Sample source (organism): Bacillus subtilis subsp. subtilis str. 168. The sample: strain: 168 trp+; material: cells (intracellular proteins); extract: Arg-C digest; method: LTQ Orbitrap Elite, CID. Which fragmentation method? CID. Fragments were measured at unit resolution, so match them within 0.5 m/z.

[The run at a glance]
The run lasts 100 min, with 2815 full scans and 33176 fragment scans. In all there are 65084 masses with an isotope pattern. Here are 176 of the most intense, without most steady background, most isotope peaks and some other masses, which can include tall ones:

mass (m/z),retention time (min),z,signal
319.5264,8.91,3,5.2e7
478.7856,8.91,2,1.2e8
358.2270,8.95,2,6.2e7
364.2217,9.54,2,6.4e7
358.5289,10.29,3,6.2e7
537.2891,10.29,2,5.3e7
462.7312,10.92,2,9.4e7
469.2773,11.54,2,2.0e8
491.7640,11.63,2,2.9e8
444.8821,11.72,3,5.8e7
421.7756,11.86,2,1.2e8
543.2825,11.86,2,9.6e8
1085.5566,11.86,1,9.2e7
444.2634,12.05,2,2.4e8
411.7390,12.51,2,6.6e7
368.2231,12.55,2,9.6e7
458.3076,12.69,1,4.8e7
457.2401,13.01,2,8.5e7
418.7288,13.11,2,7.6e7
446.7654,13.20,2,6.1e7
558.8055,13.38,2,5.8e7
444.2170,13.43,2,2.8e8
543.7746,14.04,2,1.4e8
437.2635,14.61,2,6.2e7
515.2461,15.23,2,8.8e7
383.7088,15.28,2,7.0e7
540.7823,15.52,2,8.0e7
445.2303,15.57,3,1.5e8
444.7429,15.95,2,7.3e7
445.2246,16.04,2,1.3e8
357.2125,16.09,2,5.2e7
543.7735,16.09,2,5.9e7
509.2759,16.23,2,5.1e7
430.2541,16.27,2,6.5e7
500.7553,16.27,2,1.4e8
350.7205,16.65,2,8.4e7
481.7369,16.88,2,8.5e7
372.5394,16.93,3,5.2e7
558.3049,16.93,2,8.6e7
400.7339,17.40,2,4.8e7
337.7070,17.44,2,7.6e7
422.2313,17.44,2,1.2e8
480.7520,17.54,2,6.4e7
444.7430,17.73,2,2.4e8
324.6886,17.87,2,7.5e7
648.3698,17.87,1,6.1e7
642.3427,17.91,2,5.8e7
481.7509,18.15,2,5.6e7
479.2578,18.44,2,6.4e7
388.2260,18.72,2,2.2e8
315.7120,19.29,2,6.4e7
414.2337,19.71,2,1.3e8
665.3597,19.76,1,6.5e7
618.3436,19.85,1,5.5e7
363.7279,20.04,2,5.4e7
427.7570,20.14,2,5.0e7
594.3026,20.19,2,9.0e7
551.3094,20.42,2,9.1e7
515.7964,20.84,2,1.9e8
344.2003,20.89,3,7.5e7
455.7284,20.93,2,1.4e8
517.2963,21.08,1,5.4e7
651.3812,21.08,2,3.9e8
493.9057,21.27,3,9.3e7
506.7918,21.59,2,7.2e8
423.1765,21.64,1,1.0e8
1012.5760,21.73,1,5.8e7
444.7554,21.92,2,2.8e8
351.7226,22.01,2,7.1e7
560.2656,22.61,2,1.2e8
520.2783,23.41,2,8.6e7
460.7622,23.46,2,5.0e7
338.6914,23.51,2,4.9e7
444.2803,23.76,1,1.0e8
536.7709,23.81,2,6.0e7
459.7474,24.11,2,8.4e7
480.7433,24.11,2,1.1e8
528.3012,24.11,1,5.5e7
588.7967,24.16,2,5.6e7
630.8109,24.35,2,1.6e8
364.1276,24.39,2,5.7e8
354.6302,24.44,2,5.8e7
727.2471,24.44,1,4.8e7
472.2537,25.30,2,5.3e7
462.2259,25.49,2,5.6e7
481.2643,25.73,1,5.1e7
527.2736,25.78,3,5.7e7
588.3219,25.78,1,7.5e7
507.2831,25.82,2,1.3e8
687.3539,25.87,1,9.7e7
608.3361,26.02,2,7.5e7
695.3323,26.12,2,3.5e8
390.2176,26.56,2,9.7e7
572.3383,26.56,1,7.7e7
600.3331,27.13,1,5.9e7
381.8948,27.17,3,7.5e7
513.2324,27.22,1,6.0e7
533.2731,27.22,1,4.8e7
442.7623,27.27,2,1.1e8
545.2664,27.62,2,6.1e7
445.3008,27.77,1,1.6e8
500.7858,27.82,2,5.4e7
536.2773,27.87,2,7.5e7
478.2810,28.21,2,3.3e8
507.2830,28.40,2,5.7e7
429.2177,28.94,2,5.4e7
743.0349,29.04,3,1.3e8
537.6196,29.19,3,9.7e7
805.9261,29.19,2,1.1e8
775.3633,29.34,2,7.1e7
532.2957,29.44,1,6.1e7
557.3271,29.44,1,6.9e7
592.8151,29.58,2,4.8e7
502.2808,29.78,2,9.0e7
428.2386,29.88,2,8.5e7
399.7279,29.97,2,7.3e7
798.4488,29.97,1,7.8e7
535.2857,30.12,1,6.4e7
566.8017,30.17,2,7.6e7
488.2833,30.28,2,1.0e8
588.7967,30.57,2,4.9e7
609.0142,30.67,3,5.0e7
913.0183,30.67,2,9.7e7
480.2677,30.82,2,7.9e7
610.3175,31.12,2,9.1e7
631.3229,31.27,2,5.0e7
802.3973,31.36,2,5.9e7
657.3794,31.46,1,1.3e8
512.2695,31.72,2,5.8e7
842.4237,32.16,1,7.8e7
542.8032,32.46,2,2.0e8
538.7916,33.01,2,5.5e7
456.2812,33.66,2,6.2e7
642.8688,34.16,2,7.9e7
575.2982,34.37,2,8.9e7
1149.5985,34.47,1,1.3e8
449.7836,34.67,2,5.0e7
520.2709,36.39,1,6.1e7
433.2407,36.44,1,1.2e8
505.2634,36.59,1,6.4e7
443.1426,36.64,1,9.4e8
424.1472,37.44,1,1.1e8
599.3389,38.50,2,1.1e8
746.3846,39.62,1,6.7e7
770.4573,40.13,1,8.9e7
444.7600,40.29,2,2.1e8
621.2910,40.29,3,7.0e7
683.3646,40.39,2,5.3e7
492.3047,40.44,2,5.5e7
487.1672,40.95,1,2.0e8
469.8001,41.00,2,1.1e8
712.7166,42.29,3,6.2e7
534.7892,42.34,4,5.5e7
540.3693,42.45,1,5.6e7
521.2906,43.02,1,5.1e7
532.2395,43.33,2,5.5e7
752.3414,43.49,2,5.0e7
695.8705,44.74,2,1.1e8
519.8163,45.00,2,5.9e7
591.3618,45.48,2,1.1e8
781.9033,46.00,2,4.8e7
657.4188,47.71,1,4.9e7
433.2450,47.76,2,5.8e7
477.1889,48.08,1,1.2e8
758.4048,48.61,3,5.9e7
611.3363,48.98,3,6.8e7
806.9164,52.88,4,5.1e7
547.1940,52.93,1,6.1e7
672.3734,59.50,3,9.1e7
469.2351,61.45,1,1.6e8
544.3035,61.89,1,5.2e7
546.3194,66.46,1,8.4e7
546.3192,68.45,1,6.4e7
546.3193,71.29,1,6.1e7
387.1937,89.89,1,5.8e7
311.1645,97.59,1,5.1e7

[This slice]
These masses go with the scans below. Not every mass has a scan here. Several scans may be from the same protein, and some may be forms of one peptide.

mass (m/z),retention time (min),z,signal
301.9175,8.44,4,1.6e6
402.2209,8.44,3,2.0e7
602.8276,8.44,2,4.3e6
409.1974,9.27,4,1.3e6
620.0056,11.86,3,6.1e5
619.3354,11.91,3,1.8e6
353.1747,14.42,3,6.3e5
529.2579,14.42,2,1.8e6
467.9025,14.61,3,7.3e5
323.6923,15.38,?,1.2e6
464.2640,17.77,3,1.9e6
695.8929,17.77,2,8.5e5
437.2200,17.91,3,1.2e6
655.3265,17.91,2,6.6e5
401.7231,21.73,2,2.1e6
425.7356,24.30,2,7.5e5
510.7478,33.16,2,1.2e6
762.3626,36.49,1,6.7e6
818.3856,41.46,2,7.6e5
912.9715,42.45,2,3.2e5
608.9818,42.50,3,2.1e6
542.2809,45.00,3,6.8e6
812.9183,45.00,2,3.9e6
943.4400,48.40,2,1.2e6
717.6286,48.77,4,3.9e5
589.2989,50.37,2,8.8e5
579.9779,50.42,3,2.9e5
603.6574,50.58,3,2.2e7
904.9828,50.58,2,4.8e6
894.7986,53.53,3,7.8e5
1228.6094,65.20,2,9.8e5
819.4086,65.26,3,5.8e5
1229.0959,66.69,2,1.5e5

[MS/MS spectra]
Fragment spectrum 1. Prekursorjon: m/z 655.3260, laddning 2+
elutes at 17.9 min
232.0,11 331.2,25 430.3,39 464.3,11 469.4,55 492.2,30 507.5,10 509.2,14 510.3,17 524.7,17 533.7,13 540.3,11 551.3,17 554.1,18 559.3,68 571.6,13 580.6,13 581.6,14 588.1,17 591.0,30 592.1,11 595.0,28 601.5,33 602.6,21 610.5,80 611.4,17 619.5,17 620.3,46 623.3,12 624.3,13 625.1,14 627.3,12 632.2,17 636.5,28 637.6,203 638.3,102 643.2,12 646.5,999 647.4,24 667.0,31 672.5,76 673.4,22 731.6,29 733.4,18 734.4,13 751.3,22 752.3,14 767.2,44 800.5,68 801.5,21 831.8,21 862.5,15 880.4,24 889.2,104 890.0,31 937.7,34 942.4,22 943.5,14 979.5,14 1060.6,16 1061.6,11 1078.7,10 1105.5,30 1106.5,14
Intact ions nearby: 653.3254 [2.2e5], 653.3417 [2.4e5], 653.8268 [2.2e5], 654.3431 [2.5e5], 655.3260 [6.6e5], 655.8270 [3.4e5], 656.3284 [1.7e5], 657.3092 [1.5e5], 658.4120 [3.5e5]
Top candidate: ENEHQIEVVGR [very high]
Source protein: Ketol-acid reductoisomerase (NADP(+)) (ilvC, P37253)
Peak labels:
- 331.2: y3
- 430.3: y4
- 469.4: y8²⁺
- 492.2: b4-H2O
- 559.3: y5
- 591.0: y10²⁺
- 620.3: b5-H2O
- 646.5: precursor-H2O²⁺
- 672.5: y6
- 673.4: y6 iso1
- 751.3: b6
- 752.3: b6 iso1
- 800.5: y7
- 801.5: y7 iso1
- 880.4: b7
- 937.7: y8

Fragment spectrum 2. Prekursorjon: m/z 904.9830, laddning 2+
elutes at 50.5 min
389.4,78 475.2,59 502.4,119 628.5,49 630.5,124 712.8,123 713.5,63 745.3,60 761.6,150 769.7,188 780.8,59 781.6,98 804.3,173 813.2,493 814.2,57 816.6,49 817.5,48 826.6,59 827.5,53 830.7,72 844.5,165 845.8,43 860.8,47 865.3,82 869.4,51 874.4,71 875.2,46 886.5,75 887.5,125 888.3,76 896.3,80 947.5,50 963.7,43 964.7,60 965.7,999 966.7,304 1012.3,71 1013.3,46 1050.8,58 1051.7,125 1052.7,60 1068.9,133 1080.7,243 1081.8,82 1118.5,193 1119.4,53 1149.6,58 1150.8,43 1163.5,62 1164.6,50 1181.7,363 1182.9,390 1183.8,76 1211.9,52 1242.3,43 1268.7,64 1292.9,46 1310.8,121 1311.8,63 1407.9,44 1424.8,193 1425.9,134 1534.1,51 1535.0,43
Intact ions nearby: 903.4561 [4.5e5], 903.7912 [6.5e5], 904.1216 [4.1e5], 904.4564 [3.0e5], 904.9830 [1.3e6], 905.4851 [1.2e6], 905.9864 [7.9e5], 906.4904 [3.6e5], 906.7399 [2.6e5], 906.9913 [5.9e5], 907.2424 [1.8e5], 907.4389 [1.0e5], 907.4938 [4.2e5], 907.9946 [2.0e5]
Top candidate: ALSLNETDGFMKLITR [very high]
Source protein: Dihydrolipoyl dehydrogenase (pdhD, P21880)
Peak labels:
- 389.4: y3
- 502.4: y4
- 628.5: b6
- 630.5: y5
- 712.8: y12²⁺
- 761.6: y6
- 769.7: y13²⁺
- 813.2: y14²⁺
- 826.6: b8-H2O
- 844.5: b8
- 896.3: precursor-H2O²⁺
- 965.7: y8
- 966.7: y8 iso1
- 1080.7: y9
- 1081.8: y9 iso1
- 1181.7: y10
- 1310.8: y11
- 1311.8: y11 iso1
- 1424.8: y12
- 1425.9: y12 iso1

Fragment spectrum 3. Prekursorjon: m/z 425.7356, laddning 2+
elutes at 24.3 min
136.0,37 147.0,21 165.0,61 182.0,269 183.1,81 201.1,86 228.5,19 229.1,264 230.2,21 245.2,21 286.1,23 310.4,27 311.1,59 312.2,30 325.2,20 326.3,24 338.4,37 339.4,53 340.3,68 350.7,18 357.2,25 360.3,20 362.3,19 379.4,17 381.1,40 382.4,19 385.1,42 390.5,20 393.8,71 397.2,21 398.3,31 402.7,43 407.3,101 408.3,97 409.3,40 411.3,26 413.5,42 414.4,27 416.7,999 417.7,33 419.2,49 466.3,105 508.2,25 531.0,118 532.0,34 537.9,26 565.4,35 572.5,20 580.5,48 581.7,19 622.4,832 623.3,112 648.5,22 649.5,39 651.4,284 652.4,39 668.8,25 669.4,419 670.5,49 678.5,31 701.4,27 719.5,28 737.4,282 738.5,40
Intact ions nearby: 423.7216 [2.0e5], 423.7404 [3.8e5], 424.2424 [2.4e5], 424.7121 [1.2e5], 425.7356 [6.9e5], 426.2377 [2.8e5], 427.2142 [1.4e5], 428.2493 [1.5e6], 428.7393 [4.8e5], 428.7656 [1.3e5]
Top candidate: IDGVKGVY [very high]
Source protein: Uncharacterized protein YpgR (ypgR, P54169)
Peak labels:
- 136.0: imm(Y)
- 182.0: y1
- 201.1: a2
- 229.1: b2
- 286.1: b3
- 357.2: a4
- 416.7: precursor-H2O²⁺
- 466.3: y4
- 565.4: y5
- 622.4: y6
- 623.3: y6 iso1
- 651.4: b7-H2O
- 669.4: b7
- 670.5: b7 iso1
- 737.4: y7
- 738.5: y7 iso1

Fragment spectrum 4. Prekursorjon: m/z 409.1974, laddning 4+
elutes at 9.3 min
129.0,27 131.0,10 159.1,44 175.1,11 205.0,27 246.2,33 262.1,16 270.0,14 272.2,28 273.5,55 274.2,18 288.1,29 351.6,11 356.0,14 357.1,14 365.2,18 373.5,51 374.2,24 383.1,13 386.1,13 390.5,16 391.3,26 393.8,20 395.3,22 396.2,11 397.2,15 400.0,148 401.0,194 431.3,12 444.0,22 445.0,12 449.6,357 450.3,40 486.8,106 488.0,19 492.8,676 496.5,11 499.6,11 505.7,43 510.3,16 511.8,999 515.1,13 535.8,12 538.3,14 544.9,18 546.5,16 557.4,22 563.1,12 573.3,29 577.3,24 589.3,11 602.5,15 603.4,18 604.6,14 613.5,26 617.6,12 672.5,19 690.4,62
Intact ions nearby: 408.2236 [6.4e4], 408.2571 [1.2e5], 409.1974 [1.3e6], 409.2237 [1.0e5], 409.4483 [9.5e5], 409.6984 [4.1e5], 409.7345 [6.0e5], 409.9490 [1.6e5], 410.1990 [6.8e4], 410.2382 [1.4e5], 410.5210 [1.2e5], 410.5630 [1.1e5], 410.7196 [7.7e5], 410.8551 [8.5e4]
Top candidate: TGEISREDAEHHPR [very high]
Source protein: Protein phosphatase PrpC (prpC, O34779)
Peak labels:
- 159.1: b2
- 272.2: y2
- 288.1: b3
- 401.0: b4
- 449.6: y11³⁺
- 486.8: y8-H2O²⁺ or y12-H2O³⁺
- 492.8: y12³⁺
- 511.8: y13³⁺
- 613.5: b11²⁺

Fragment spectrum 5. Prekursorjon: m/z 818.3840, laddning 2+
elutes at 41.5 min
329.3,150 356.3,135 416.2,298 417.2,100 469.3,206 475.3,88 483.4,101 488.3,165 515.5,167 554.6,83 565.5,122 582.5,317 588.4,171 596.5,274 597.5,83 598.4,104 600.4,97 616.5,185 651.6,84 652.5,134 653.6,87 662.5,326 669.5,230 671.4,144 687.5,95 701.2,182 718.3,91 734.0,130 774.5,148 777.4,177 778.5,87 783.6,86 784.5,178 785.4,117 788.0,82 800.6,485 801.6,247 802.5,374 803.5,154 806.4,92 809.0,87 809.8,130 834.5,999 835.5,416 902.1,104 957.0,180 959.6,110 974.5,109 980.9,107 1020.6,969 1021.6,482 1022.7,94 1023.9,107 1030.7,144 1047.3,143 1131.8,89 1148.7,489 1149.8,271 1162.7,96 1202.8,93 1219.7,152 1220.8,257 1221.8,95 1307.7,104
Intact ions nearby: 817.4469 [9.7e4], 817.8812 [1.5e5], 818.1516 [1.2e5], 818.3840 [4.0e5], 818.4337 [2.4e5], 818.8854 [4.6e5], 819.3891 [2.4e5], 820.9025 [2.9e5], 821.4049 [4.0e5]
Top candidate: ISDTAQWGDFVSGPR [very high]
Source protein: Ketol-acid reductoisomerase (NADP(+)) (ilvC, P37253)
Peak labels:
- 329.3: y3
- 416.2: y4
- 488.3: b5
- 515.5: y5
- 588.4: a6
- 598.4: b6-H2O
- 616.5: b6
- 662.5: y6
- 777.4: y7
- 778.5: y7 iso1
- 784.5: b7-H2O
- 802.5: b7
- 803.5: b7 iso1
- 834.5: y8
- 835.5: y8 iso1
- 974.5: b9
- 1020.6: y9
- 1021.6: y9 iso1
- 1148.7: y10
- 1149.8: y10 iso1
- 1219.7: y11
- 1220.8: b11
- 1221.8: b11 iso1
- 1307.7: b12

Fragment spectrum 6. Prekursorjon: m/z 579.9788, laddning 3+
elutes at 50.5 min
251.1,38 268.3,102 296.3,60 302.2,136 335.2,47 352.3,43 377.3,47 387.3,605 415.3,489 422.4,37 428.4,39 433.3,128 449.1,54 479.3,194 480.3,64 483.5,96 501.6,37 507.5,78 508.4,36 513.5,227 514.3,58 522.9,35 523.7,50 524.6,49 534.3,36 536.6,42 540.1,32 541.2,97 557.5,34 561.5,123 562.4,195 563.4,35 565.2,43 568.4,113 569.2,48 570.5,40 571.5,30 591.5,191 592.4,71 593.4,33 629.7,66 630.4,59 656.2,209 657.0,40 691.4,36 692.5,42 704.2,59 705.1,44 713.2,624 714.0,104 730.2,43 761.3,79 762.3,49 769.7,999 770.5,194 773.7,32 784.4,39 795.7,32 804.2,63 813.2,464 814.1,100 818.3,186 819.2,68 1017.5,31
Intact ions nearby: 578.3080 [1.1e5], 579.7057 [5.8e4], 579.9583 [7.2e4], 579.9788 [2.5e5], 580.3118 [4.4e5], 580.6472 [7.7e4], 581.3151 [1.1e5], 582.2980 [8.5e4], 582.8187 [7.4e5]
Compared with scan 2, this peptide measures about 71.04 Da lighter. Recurring here: scan 2's y5, y12²⁺, y13²⁺ and y14²⁺.
Top candidate: LSLNETDGFMKLITR [very high]
Source protein: Dihydrolipoyl dehydrogenase (pdhD, P21880)
Peak labels:
- 296.3: b3-H2O
- 387.3: b7²⁺
- 415.3: b8²⁺
- 428.4: b4
- 483.5: y8²⁺
- 513.5: y13³⁺
- 541.2: y9²⁺
- 591.5: y10²⁺
- 630.4: y5
- 656.2: y11²⁺
- 713.2: y12²⁺
- 769.7: y13²⁺
- 813.2: y14²⁺

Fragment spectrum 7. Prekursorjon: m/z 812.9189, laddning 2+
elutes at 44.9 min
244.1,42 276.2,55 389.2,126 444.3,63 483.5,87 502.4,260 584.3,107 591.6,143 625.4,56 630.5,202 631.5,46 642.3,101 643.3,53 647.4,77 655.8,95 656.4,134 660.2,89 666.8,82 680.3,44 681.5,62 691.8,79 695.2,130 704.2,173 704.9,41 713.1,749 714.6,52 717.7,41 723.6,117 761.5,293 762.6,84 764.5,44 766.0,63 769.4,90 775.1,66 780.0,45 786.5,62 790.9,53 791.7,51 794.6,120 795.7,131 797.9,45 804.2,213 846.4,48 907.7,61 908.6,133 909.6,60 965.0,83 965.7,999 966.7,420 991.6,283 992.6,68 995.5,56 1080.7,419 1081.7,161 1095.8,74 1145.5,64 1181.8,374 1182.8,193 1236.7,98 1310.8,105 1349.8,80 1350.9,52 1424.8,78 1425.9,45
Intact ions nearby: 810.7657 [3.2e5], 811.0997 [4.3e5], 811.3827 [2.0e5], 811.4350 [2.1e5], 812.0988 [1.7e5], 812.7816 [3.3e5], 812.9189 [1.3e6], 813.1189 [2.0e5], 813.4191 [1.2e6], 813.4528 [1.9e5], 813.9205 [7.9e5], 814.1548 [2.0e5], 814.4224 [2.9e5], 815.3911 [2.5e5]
Relative to scan 6, this peptide measures about 113.09 Da lighter. Shared peaks include that scan's y5, y8²⁺, y10²⁺, y12²⁺ and y13²⁺.
Top candidate: SLNETDGFMKLITR [very high]
Source protein: Dihydrolipoyl dehydrogenase (pdhD, P21880)
Peak labels:
- 276.2: y2
- 389.2: y3
- 444.3: b4
- 483.5: y8²⁺
- 502.4: y4
- 591.6: y10²⁺
- 630.5: y5
- 631.5: y5 iso1
- 642.3: b6-H2O
- 713.1: y12²⁺
- 761.5: y6
- 762.6: y6 iso1
- 769.4: y13²⁺
- 804.2: precursor-H2O²⁺
- 846.4: b8-H2O
- 908.6: y7
- 909.6: y7 iso1
- 965.7: y8
- 966.7: y8 iso1
- 995.5: b9
- 1080.7: y9
- 1081.7: y9 iso1
- 1181.8: y10
- 1182.8: y10 iso1
- 1236.7: b11
- 1310.8: y11
- 1349.8: b12
- 1350.9: b12 iso1
- 1424.8: y12
- 1425.9: y12 iso1

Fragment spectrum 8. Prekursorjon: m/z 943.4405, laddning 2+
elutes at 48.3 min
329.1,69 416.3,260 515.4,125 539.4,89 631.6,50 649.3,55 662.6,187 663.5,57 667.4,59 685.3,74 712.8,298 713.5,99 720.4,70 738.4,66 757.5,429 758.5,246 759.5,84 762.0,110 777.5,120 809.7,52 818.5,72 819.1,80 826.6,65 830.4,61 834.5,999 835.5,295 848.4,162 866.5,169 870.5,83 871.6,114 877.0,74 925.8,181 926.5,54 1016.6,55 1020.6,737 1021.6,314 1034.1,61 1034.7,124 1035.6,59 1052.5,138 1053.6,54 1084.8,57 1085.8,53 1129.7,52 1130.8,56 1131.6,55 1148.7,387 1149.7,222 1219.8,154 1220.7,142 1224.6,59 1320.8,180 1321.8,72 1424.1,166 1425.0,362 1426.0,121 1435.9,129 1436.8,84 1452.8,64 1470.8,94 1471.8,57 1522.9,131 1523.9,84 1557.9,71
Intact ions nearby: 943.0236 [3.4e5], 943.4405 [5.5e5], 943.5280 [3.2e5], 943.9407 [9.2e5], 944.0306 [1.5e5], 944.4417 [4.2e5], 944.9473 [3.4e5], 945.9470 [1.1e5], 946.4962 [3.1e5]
Relative to scan 5, the neutral mass is about 250.11 Da heavier. The peaks in common include scan 5's y4, y5, y6, y7, y8, y9, y10 and y11. Moved by the same mass: scan 5's b5 to 738.4 (b7 here), b6 to 866.5 (b8 here), b7 to 1052.5 (b9 here), b9 to 1224.6 (b11 here), b11 to 1470.8 (b13 here).
Top candidate: YSISDTAQWGDFVSGPR [very high]
Source protein: Ketol-acid reductoisomerase (NADP(+)) (ilvC, P37253)
Peak labels:
- 416.3: y4
- 515.4: y5
- 649.3: b6-H2O
- 662.6: y6
- 663.5: y6 iso1
- 667.4: b6
- 720.4: b7-H2O
- 738.4: b7
- 762.0: y14²⁺
- 777.5: y7
- 818.5: y15²⁺
- 834.5: y8
- 835.5: y8 iso1
- 848.4: b8-H2O
- 866.5: b8
- 1020.6: y9
- 1021.6: y9 iso1
- 1052.5: b9
- 1053.6: b9 iso1
- 1130.8: y10-H2O
- 1148.7: y10
- 1149.7: y10 iso1
- 1219.8: y11
- 1220.7: y11 iso1
- 1224.6: b11
- 1320.8: y12
- 1321.8: y12 iso1
- 1435.9: y13
- 1436.8: y13 iso1
- 1452.8: b13-H2O
- 1470.8: b13
- 1471.8: b13 iso1
- 1522.9: y14
- 1523.9: y14 iso1
- 1557.9: b14

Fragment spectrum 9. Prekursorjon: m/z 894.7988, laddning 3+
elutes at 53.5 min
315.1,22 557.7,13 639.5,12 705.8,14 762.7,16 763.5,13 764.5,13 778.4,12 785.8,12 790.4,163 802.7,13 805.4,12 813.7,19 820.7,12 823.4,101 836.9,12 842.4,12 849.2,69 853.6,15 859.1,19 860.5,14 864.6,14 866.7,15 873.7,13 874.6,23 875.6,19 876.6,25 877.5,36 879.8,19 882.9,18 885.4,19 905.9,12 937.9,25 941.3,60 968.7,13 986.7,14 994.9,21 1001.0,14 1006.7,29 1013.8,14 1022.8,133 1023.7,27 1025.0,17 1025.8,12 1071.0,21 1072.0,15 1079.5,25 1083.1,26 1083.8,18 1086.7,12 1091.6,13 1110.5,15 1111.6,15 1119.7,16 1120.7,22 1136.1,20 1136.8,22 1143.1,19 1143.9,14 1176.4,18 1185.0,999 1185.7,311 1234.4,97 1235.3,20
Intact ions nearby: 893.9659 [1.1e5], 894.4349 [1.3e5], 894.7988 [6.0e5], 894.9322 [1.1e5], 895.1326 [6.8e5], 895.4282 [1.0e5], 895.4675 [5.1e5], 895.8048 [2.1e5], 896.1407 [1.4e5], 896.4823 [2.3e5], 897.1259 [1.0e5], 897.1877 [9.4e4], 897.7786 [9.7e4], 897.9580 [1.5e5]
Top candidate: TNVPNIYAIGDIIEGPPLAHKASYE [very high]
Source protein: Dihydrolipoyl dehydrogenase (pdhD, P21880)
Peak labels:
- 315.1: b3
- 790.4: y22³⁺
- 823.4: y23³⁺
- 849.2: y16²⁺
- 941.3: y18²⁺
- 1022.8: y19²⁺
- 1079.5: y20²⁺
- 1136.1: y21²⁺
- 1185.0: y22²⁺
- 1234.4: y23²⁺

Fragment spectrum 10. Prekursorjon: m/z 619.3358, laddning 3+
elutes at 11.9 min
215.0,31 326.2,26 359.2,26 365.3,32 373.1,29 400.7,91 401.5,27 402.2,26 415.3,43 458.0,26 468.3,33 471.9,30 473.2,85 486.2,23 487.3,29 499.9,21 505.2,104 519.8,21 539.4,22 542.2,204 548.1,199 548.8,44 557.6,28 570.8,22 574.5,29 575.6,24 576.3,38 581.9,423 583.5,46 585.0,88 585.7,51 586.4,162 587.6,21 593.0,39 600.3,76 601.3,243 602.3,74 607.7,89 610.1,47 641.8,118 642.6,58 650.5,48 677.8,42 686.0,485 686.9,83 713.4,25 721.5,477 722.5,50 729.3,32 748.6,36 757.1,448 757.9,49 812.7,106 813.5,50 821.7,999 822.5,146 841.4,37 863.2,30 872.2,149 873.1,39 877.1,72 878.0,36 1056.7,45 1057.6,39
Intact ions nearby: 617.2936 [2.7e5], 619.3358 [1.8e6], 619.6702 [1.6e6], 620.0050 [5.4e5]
Top candidate: LTEAAAQGKGEAKQAVQR [very high]
Source protein: Uncharacterized protein YpgR (ypgR, P54169)
Peak labels:
- 215.0: b2
- 326.2: b3-H2O
- 400.7: y7²⁺
- 415.3: b4
- 468.3: b5-H2O
- 473.2: y4
- 486.2: b5
- 505.2: y15³⁺
- 539.4: b6-H2O
- 542.2: y16-H2O³⁺
- 548.1: y16³⁺
- 581.9: y17³⁺
- 586.4: y11²⁺
- 601.3: y5
- 602.3: y5 iso1
- 641.8: y12-H2O²⁺ or y12-NH3²⁺
- 650.5: y12²⁺
- 686.0: y13²⁺
- 721.5: y14²⁺
- 729.3: y6
- 757.1: y15²⁺
- 812.7: y16-H2O²⁺
- 821.7: y16²⁺
- 872.2: y17²⁺
- 1056.7: b11

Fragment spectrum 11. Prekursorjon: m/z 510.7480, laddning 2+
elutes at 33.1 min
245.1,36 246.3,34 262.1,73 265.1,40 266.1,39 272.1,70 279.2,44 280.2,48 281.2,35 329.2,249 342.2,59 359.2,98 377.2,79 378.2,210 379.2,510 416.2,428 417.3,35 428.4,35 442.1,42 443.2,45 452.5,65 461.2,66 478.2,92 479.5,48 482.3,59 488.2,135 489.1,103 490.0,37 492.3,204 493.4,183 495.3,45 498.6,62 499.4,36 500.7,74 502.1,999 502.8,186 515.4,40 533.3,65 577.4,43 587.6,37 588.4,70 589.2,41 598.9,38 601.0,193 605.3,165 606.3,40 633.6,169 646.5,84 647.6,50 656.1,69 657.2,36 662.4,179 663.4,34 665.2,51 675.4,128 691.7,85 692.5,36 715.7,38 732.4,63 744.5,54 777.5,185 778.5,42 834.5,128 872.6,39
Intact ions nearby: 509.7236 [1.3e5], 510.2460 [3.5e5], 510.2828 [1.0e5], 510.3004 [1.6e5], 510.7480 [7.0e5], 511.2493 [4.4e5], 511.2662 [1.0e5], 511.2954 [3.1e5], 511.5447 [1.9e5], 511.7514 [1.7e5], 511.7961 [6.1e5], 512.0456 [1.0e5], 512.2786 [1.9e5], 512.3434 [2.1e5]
Against scan 5, the neutral mass is about 615.27 Da lighter. Shared peaks include that scan's y3, y4, y5, y6, y7 and y8. Moved by the same mass: that scan's b9 to 359.2 (b3 here), b11 to 605.3 (b5 here).
Top candidate: WGDFVSGPR [very high]
Source protein: Ketol-acid reductoisomerase (NADP(+)) (ilvC, P37253)
Peak labels:
- 272.1: y2
- 329.2: y3
- 359.2: b3
- 416.2: y4
- 417.3: y4 iso1
- 488.2: b4-H2O
- 502.1: precursor-H2O²⁺
- 515.4: y5
- 605.3: b5
- 606.3: b5 iso1
- 662.4: y6
- 663.4: y6 iso1
- 777.5: y7
- 778.5: y7 iso1
- 834.5: y8

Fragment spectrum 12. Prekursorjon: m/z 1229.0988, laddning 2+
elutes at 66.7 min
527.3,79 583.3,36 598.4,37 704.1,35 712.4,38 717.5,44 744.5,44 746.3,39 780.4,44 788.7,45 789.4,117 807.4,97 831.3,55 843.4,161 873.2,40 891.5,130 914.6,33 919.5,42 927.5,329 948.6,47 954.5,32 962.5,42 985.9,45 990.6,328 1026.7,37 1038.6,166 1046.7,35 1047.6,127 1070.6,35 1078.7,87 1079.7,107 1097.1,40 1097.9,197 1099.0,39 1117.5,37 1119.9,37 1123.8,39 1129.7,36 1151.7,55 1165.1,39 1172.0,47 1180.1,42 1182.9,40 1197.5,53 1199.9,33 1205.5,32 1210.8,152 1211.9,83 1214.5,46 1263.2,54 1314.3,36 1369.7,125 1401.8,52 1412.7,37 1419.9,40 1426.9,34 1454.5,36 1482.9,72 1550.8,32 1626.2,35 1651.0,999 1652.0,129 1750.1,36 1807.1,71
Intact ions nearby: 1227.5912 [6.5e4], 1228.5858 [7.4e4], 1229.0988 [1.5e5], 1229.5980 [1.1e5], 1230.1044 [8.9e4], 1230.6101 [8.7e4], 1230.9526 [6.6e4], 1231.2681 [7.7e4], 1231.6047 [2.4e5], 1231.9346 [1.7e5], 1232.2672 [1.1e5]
Top candidate: TYEQ(deam)GAGVPALFAIYQDVTGEAR [high]
Source protein: Ketol-acid reductoisomerase (NADP(+)) (ilvC, P37253)
Peak labels:
- 789.4: b8-H2O
- 807.4: b8
- 1038.6: y9
- 1070.6: b11-H2O
- 1097.1: y21²⁺
- 1151.7: y10
- 1369.7: y12
- 1401.8: b14-H2O
- 1419.9: b14
- 1482.9: y13
- 1651.0: y15
- 1652.0: y15 iso1
- 1750.1: y16
- 1807.1: y17

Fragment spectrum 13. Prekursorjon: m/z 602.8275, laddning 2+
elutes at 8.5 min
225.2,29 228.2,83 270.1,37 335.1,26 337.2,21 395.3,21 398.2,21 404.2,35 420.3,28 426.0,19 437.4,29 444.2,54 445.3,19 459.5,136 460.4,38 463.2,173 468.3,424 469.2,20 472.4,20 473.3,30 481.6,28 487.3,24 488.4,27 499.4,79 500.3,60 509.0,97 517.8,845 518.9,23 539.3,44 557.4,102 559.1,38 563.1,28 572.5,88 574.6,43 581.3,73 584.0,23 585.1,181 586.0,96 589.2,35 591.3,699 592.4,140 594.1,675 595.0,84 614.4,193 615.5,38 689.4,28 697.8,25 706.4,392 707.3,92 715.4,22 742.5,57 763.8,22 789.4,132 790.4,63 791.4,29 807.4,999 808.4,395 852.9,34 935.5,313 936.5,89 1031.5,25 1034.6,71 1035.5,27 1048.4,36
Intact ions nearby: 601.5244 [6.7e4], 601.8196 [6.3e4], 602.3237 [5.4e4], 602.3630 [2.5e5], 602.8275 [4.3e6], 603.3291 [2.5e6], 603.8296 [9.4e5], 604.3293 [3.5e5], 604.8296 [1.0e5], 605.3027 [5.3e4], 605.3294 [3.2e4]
Top candidate: GIVKTDKQC(cam)R [very high]
Source protein: Dihydrolipoyl dehydrogenase (pdhD, P21880)
Peak labels:
- 270.1: b3
- 335.1: y2
- 398.2: b4
- 404.2: y6²⁺
- 459.5: y7-H2O²⁺
- 463.2: y3
- 468.3: y7²⁺
- 499.4: b5
- 517.8: y8²⁺
- 591.3: y4
- 592.4: y4 iso1
- 594.1: precursor-H2O²⁺
- 614.4: b6
- 615.5: b6 iso1
- 689.4: y5-NH3
- 706.4: y5
- 707.3: y5 iso1
- 742.5: b7
- 789.4: y6-H2O
- 807.4: y6
- 808.4: y6 iso1
- 935.5: y7
- 936.5: y7 iso1
- 1034.6: y8
- 1035.5: y8 iso1

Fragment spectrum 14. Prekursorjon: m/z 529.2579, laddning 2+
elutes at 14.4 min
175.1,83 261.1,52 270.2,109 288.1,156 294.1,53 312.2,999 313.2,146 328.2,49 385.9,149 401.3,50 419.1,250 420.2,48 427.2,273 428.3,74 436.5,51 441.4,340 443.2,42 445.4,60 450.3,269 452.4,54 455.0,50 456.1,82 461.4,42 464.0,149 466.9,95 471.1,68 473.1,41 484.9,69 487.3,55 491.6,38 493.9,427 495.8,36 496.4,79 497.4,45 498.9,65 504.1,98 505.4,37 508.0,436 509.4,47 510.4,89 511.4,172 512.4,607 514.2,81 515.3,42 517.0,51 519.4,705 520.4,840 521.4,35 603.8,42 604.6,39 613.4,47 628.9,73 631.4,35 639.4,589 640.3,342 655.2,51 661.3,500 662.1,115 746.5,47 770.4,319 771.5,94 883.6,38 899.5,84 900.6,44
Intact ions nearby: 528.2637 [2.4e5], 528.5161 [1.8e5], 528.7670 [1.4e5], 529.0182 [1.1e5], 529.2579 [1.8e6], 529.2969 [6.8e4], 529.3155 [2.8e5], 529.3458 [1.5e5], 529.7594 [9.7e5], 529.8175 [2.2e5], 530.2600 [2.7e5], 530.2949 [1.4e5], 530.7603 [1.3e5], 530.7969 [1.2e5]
Top candidate: ASEMIVDHR [very high]
Source protein: UPF0358 protein YlaN (ylaN, O07638)
Peak labels:
- 175.1: y1
- 270.2: b3-H2O
- 288.1: b3
- 294.1: y2-H2O
- 312.2: y2
- 385.9: y6²⁺
- 419.1: b4
- 420.2: b4 iso1
- 427.2: y3
- 428.3: y3 iso1
- 450.3: y7²⁺
- 493.9: y8²⁺
- 514.2: b5-H2O
- 520.4: precursor-H2O²⁺
- 613.4: b6-H2O
- 631.4: b6
- 639.4: y5
- 746.5: b7
- 770.4: y6
- 771.5: y6 iso1
- 899.5: y7
- 900.6: y7 iso1

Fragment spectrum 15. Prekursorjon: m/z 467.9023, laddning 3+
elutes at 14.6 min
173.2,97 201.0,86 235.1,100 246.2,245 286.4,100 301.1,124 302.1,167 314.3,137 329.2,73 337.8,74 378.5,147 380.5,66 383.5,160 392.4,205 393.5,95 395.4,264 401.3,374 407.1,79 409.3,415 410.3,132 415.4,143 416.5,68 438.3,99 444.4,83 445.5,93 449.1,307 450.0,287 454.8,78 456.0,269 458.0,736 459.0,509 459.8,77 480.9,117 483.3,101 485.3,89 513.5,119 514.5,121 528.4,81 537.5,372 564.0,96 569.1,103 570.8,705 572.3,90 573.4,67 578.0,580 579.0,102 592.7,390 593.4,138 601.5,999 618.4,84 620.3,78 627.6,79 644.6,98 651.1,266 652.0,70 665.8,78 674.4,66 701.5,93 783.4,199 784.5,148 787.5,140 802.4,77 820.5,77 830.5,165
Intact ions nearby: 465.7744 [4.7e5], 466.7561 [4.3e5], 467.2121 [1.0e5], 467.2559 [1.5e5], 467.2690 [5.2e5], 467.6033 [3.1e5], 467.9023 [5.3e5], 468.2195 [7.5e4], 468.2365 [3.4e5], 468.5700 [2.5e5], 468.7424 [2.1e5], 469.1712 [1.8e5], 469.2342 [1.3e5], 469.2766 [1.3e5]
Top candidate: AEQIMKEYPHR [very high]
Source protein: Oligopeptide transport ATP-binding protein AppD (appD, P42064)
Peak labels:
- 173.2: a2
- 201.0: b2
- 301.1: a3
- 329.2: b3
- 401.3: y9³⁺
- 409.3: y3
- 410.3: y3 iso1
- 415.4: y6²⁺
- 444.4: y10³⁺
- 480.9: y7²⁺
- 537.5: y8²⁺
- 572.3: y4
- 601.5: y9²⁺
- 665.8: y10²⁺
- 701.5: y5 or b6
- 830.5: b7

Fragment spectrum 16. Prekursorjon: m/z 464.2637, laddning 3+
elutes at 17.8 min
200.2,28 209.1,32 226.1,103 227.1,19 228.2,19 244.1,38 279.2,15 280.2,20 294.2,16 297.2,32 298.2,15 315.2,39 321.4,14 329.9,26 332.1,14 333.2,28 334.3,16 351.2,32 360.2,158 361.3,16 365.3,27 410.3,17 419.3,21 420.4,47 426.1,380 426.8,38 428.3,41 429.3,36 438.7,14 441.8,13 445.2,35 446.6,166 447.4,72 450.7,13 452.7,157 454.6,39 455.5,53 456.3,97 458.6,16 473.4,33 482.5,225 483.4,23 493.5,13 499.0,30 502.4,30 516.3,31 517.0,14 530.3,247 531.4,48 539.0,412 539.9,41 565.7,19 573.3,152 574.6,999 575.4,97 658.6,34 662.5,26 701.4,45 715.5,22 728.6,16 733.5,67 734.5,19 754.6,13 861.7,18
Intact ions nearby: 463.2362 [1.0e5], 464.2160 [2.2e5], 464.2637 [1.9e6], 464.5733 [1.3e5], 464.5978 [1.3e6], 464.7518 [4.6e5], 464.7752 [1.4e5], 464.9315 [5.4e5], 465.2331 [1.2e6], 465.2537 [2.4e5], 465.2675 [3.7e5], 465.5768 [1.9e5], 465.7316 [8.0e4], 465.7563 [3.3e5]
Top candidate: DKALAYAKGIGGAR [very high]
Source protein: Ketol-acid reductoisomerase (NADP(+)) (ilvC, P37253)
Peak labels:
- 226.1: b2-H2O
- 244.1: b2
- 297.2: b3-H2O
- 315.2: b3
- 329.9: y7²⁺
- 360.2: y4
- 361.3: y4 iso1
- 365.3: y8²⁺
- 426.1: y13³⁺
- 428.3: b4
- 446.6: y9²⁺
- 456.3: y5-NH3
- 473.4: y5
- 482.5: y10²⁺
- 516.3: b10²⁺
- 530.3: y6
- 531.4: y6 iso1
- 539.0: y11²⁺
- 573.3: b12²⁺
- 574.6: y12²⁺
- 658.6: y7
- 662.5: b6
- 733.5: b7
- 734.5: b7 iso1

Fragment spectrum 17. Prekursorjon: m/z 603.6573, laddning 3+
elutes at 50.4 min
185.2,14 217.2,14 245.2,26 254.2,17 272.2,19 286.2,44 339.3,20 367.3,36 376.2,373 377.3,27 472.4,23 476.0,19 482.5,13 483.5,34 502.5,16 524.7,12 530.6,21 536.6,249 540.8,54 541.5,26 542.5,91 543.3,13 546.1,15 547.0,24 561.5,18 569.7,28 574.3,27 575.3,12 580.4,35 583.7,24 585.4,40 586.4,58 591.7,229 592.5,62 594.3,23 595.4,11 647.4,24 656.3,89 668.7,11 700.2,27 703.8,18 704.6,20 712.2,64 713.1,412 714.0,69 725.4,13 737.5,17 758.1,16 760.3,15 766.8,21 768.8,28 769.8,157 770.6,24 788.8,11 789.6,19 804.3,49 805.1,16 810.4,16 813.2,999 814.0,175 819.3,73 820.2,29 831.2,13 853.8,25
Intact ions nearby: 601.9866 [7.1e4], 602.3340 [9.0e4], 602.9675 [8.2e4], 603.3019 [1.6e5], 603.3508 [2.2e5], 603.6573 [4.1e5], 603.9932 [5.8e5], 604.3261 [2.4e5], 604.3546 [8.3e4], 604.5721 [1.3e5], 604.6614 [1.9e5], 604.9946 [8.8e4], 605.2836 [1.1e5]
The same neutral mass as scan 2, in a different charge state and at about the same time. Recurring here: that scan's y12²⁺, y13²⁺ and y14²⁺.
Top candidate: ALSLNETDGFMKLITR [very high]
Source protein: Dihydrolipoyl dehydrogenase (pdhD, P21880)
Peak labels:
- 367.3: b4-H2O
- 483.5: y8²⁺
- 540.8: y9²⁺
- 542.5: y14³⁺
- 591.7: y10²⁺
- 656.3: y11²⁺
- 713.1: y12²⁺
- 769.8: y13²⁺
- 813.2: y14²⁺

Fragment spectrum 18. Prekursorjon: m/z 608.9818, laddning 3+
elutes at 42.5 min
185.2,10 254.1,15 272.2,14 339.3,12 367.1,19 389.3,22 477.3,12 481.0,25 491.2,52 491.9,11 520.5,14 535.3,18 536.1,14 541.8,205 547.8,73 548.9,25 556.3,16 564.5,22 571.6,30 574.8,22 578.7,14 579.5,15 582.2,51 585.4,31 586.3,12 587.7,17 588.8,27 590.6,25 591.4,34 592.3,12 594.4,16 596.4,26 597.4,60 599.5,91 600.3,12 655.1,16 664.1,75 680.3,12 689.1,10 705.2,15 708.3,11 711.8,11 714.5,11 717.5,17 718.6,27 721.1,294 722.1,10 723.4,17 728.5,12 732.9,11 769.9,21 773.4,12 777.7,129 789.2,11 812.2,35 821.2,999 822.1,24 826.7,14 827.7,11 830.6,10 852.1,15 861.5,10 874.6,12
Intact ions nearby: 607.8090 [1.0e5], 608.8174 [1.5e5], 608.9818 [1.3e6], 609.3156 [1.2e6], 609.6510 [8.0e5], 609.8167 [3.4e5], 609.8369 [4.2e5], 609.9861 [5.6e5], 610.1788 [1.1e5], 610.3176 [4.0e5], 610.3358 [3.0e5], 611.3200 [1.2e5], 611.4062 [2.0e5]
Against scan 2, the neutral mass is about 15.97 Da heavier. The peaks in common include scan 2's y3. Moved by the same mass, divided by the ion's charge: scan 2's y12²⁺ to 721.1, y14²⁺ to 821.2.
Top candidate: ALSLNETDGFM(ox)KLITR [high]
Source protein: Dihydrolipoyl dehydrogenase (pdhD, P21880)
Peak labels:
- 389.3: y3
- 491.2: y8²⁺
- 541.8: y14-H2O³⁺
- 547.8: y14³⁺
- 585.4: y15³⁺
- 599.5: y10²⁺
- 664.1: y11²⁺
- 721.1: y12²⁺
- 777.7: y13²⁺ or y6
- 821.2: y14²⁺

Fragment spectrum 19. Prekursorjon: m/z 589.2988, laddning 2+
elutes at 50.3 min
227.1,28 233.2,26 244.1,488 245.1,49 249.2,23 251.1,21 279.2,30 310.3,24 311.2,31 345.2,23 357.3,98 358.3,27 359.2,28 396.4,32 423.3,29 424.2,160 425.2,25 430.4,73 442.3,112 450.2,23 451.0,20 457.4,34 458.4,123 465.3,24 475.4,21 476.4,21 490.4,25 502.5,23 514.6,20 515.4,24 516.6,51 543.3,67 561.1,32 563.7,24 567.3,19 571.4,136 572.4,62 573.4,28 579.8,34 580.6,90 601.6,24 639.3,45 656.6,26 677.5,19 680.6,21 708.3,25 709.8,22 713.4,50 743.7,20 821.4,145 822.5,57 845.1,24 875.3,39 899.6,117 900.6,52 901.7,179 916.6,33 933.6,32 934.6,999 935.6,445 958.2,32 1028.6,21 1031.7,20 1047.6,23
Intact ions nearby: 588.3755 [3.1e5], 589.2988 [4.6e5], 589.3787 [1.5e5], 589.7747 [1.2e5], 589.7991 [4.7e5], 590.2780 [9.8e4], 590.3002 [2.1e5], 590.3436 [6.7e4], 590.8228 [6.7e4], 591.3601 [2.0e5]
Top candidate: YDWKDILPQ [very high]
Source protein: Uncharacterized protein YpgR (ypgR, P54169)
Peak labels:
- 227.1: y2-NH3
- 244.1: y2
- 251.1: a2
- 279.2: b2
- 357.3: y3
- 358.3: y3 iso1
- 465.3: b3
- 567.3: y5-H2O
- 580.6: precursor-H2O²⁺
- 708.3: b5
- 713.4: y6
- 821.4: b6
- 822.5: b6 iso1
- 899.6: y7
- 900.6: y7 iso1
- 934.6: b7
- 935.6: b7 iso1
- 1031.7: b8

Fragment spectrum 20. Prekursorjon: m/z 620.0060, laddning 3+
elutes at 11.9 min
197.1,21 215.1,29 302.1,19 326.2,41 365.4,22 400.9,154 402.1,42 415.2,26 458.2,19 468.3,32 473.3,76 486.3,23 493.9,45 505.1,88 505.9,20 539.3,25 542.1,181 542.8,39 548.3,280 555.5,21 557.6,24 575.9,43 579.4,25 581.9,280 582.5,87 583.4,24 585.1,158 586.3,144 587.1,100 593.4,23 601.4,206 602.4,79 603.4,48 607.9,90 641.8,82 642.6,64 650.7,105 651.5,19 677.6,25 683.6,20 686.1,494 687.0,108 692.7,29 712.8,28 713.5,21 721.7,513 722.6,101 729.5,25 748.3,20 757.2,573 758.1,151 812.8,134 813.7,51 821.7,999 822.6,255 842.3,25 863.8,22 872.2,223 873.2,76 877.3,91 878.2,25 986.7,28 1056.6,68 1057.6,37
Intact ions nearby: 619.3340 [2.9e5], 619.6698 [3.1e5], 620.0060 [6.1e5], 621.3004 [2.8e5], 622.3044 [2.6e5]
Top candidate: LTEAAAQGKGEAKQAVQR with an M+2 precursor [very high]
Source protein: Uncharacterized protein YpgR (ypgR, P54169)
Peak labels:
- 197.1: b2-H2O
- 215.1: b2
- 326.2: b3-H2O
- 400.9: y7²⁺
- 415.2: b4
- 468.3: b5-H2O
- 473.3: y4
- 486.3: b5
- 493.9: y9²⁺
- 505.1: y15³⁺
- 539.3: b6-H2O
- 548.3: y16³⁺
- 581.9: y17³⁺
- 601.4: y5
- 602.4: y5 iso1
- 650.7: y12²⁺
- 686.1: y13²⁺
- 692.7: b14²⁺
- 721.7: y14²⁺
- 729.5: y6
- 757.2: y15²⁺
- 821.7: y16²⁺
- 872.2: y17²⁺
- 986.7: y9
- 1056.6: b11
- 1057.6: b11 iso1

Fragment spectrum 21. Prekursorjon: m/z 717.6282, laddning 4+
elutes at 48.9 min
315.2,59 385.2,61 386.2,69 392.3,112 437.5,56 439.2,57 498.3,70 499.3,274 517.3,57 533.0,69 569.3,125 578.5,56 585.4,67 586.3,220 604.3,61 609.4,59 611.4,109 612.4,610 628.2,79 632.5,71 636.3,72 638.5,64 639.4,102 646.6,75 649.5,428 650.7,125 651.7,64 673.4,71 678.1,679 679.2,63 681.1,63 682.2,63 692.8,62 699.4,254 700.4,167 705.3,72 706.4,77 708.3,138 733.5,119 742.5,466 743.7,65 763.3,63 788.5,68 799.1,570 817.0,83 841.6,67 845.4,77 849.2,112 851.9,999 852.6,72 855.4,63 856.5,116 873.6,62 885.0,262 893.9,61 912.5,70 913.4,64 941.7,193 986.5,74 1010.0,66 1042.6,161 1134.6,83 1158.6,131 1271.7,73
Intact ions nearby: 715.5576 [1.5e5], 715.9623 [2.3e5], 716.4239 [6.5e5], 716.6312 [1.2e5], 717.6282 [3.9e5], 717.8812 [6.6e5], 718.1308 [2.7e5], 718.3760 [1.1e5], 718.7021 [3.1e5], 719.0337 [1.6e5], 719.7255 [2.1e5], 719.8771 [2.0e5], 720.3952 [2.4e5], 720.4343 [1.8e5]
Against scan 9, the neutral mass is about 185.11 Da heavier. Shifted by that mass, divided by the ion's charge: scan 9's y16²⁺ to 941.7 (y18²⁺ here), y22³⁺ to 851.9 (y24³⁺ here), y23³⁺ to 885.0 (y25³⁺ here).
Top candidate: TNVPNIYAIGDIIEGPPLAHKASYEGK [high]
Source protein: Dihydrolipoyl dehydrogenase (pdhD, P21880)
Peak labels:
- 611.4: a6
- 639.4: b6
- 649.5: y12²⁺
- 678.1: y13²⁺
- 733.5: y14-H2O²⁺
- 742.5: y14²⁺
- 799.1: y15²⁺
- 851.9: y24³⁺
- 856.5: b8-NH3
- 873.6: b8
- 885.0: y25³⁺
- 941.7: y18²⁺
- 986.5: b9
- 1158.6: b11
- 1271.7: b12

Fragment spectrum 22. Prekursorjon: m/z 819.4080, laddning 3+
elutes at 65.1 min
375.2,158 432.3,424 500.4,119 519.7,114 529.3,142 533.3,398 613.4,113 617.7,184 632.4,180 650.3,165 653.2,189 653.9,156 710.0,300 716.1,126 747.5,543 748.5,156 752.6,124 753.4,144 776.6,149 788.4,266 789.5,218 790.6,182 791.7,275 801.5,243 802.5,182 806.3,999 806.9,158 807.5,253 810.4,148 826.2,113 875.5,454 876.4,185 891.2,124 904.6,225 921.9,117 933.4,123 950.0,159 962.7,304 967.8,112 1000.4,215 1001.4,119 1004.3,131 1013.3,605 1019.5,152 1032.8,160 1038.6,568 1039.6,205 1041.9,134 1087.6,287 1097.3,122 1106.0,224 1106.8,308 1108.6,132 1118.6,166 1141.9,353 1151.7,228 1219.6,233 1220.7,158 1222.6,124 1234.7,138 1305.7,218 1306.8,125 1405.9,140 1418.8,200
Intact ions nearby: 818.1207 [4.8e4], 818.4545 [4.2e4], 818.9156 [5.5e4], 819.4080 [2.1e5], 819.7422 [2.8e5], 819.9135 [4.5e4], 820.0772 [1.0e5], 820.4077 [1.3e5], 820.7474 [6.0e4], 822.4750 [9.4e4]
Top candidate: TYEQGAGVPALFAIYQDVTGEAR [very high]
Source protein: Ketol-acid reductoisomerase (NADP(+)) (ilvC, P37253)
Peak labels:
- 375.2: y3
- 432.3: y4
- 533.3: y5
- 632.4: y6
- 650.3: b6
- 710.0: b14²⁺
- 747.5: y7
- 748.5: y7 iso1
- 788.4: b8-H2O
- 791.7: b15²⁺
- 806.3: b8
- 826.2: y15²⁺
- 875.5: y8
- 876.4: y8 iso1
- 962.7: b18²⁺
- 1013.3: b19²⁺
- 1038.6: y9
- 1039.6: y9 iso1
- 1041.9: b20²⁺
- 1087.6: b11
- 1106.0: b21²⁺
- 1141.9: b22²⁺
- 1151.7: y10
- 1222.6: y11
- 1234.7: b12
- 1305.7: b13
- 1306.8: b13 iso1
- 1418.8: b14

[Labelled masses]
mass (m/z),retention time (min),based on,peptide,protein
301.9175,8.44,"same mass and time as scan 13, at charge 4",GIVKTDKQC(cam)R,pdhD
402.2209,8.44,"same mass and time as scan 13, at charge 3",GIVKTDKQC(cam)R,pdhD
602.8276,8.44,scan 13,GIVKTDKQC(cam)R,pdhD
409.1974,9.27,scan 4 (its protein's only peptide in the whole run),TGEISREDAEHHPR,prpC (rests on one peptide)
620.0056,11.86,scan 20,LTEAAAQGKGEAKQAVQR with an M+2 precursor,ypgR
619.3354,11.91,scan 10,LTEAAAQGKGEAKQAVQR,ypgR
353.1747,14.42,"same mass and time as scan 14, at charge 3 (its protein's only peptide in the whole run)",ASEMIVDHR,ylaN (rests on one peptide)
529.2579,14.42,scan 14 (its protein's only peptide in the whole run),ASEMIVDHR,ylaN (rests on one peptide)
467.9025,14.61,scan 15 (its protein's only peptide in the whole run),AEQIMKEYPHR,appD (rests on one peptide)
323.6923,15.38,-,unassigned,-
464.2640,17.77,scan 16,DKALAYAKGIGGAR,ilvC
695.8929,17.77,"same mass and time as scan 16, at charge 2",DKALAYAKGIGGAR,ilvC
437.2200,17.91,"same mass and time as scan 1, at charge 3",ENEHQIEVVGR,ilvC
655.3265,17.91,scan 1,ENEHQIEVVGR,ilvC
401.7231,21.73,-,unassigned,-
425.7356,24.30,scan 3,IDGVKGVY,ypgR
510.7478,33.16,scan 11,WGDFVSGPR,ilvC
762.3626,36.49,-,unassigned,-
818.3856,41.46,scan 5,ISDTAQWGDFVSGPR,ilvC
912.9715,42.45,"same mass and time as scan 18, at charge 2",ALSLNETDGFM(ox)KLITR,pdhD
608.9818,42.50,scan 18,ALSLNETDGFM(ox)KLITR,pdhD
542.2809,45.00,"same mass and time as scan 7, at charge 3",SLNETDGFMKLITR,pdhD
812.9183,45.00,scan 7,SLNETDGFMKLITR,pdhD
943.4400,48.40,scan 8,YSISDTAQWGDFVSGPR,ilvC
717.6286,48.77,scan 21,TNVPNIYAIGDIIEGPPLAHKASYEGK,pdhD
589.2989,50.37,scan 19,YDWKDILPQ,ypgR
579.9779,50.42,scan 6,LSLNETDGFMKLITR,pdhD
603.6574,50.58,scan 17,ALSLNETDGFMKLITR,pdhD
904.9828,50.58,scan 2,ALSLNETDGFMKLITR,pdhD
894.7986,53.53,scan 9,TNVPNIYAIGDIIEGPPLAHKASYE,pdhD
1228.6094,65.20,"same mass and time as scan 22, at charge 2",TYEQGAGVPALFAIYQDVTGEAR,ilvC
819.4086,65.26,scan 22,TYEQGAGVPALFAIYQDVTGEAR,ilvC
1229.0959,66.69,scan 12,TYEQ(deam)GAGVPALFAIYQDVTGEAR,ilvC

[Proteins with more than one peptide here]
- Scans 1, 5, 8, 11, 12, 16 and 22: 6 peptides of Ketol-acid reductoisomerase (NADP(+)) (ilvC, P37253). These scans cover residues 139-175, 248-264 and 308-318 of its 342 residues.
- Scans 2, 6, 7, 9, 13, 17, 18 and 21: 6 peptides of Dihydrolipoyl dehydrogenase (pdhD, P21880). These scans cover residues 295-331 and 389-404 of its 470 residues.
- Scans 3, 10, 19 and 20: 3 peptides of Uncharacterized protein YpgR (ypgR, P54169). These scans cover residues 49-56, 70-78 and 188-205 of its 377 residues.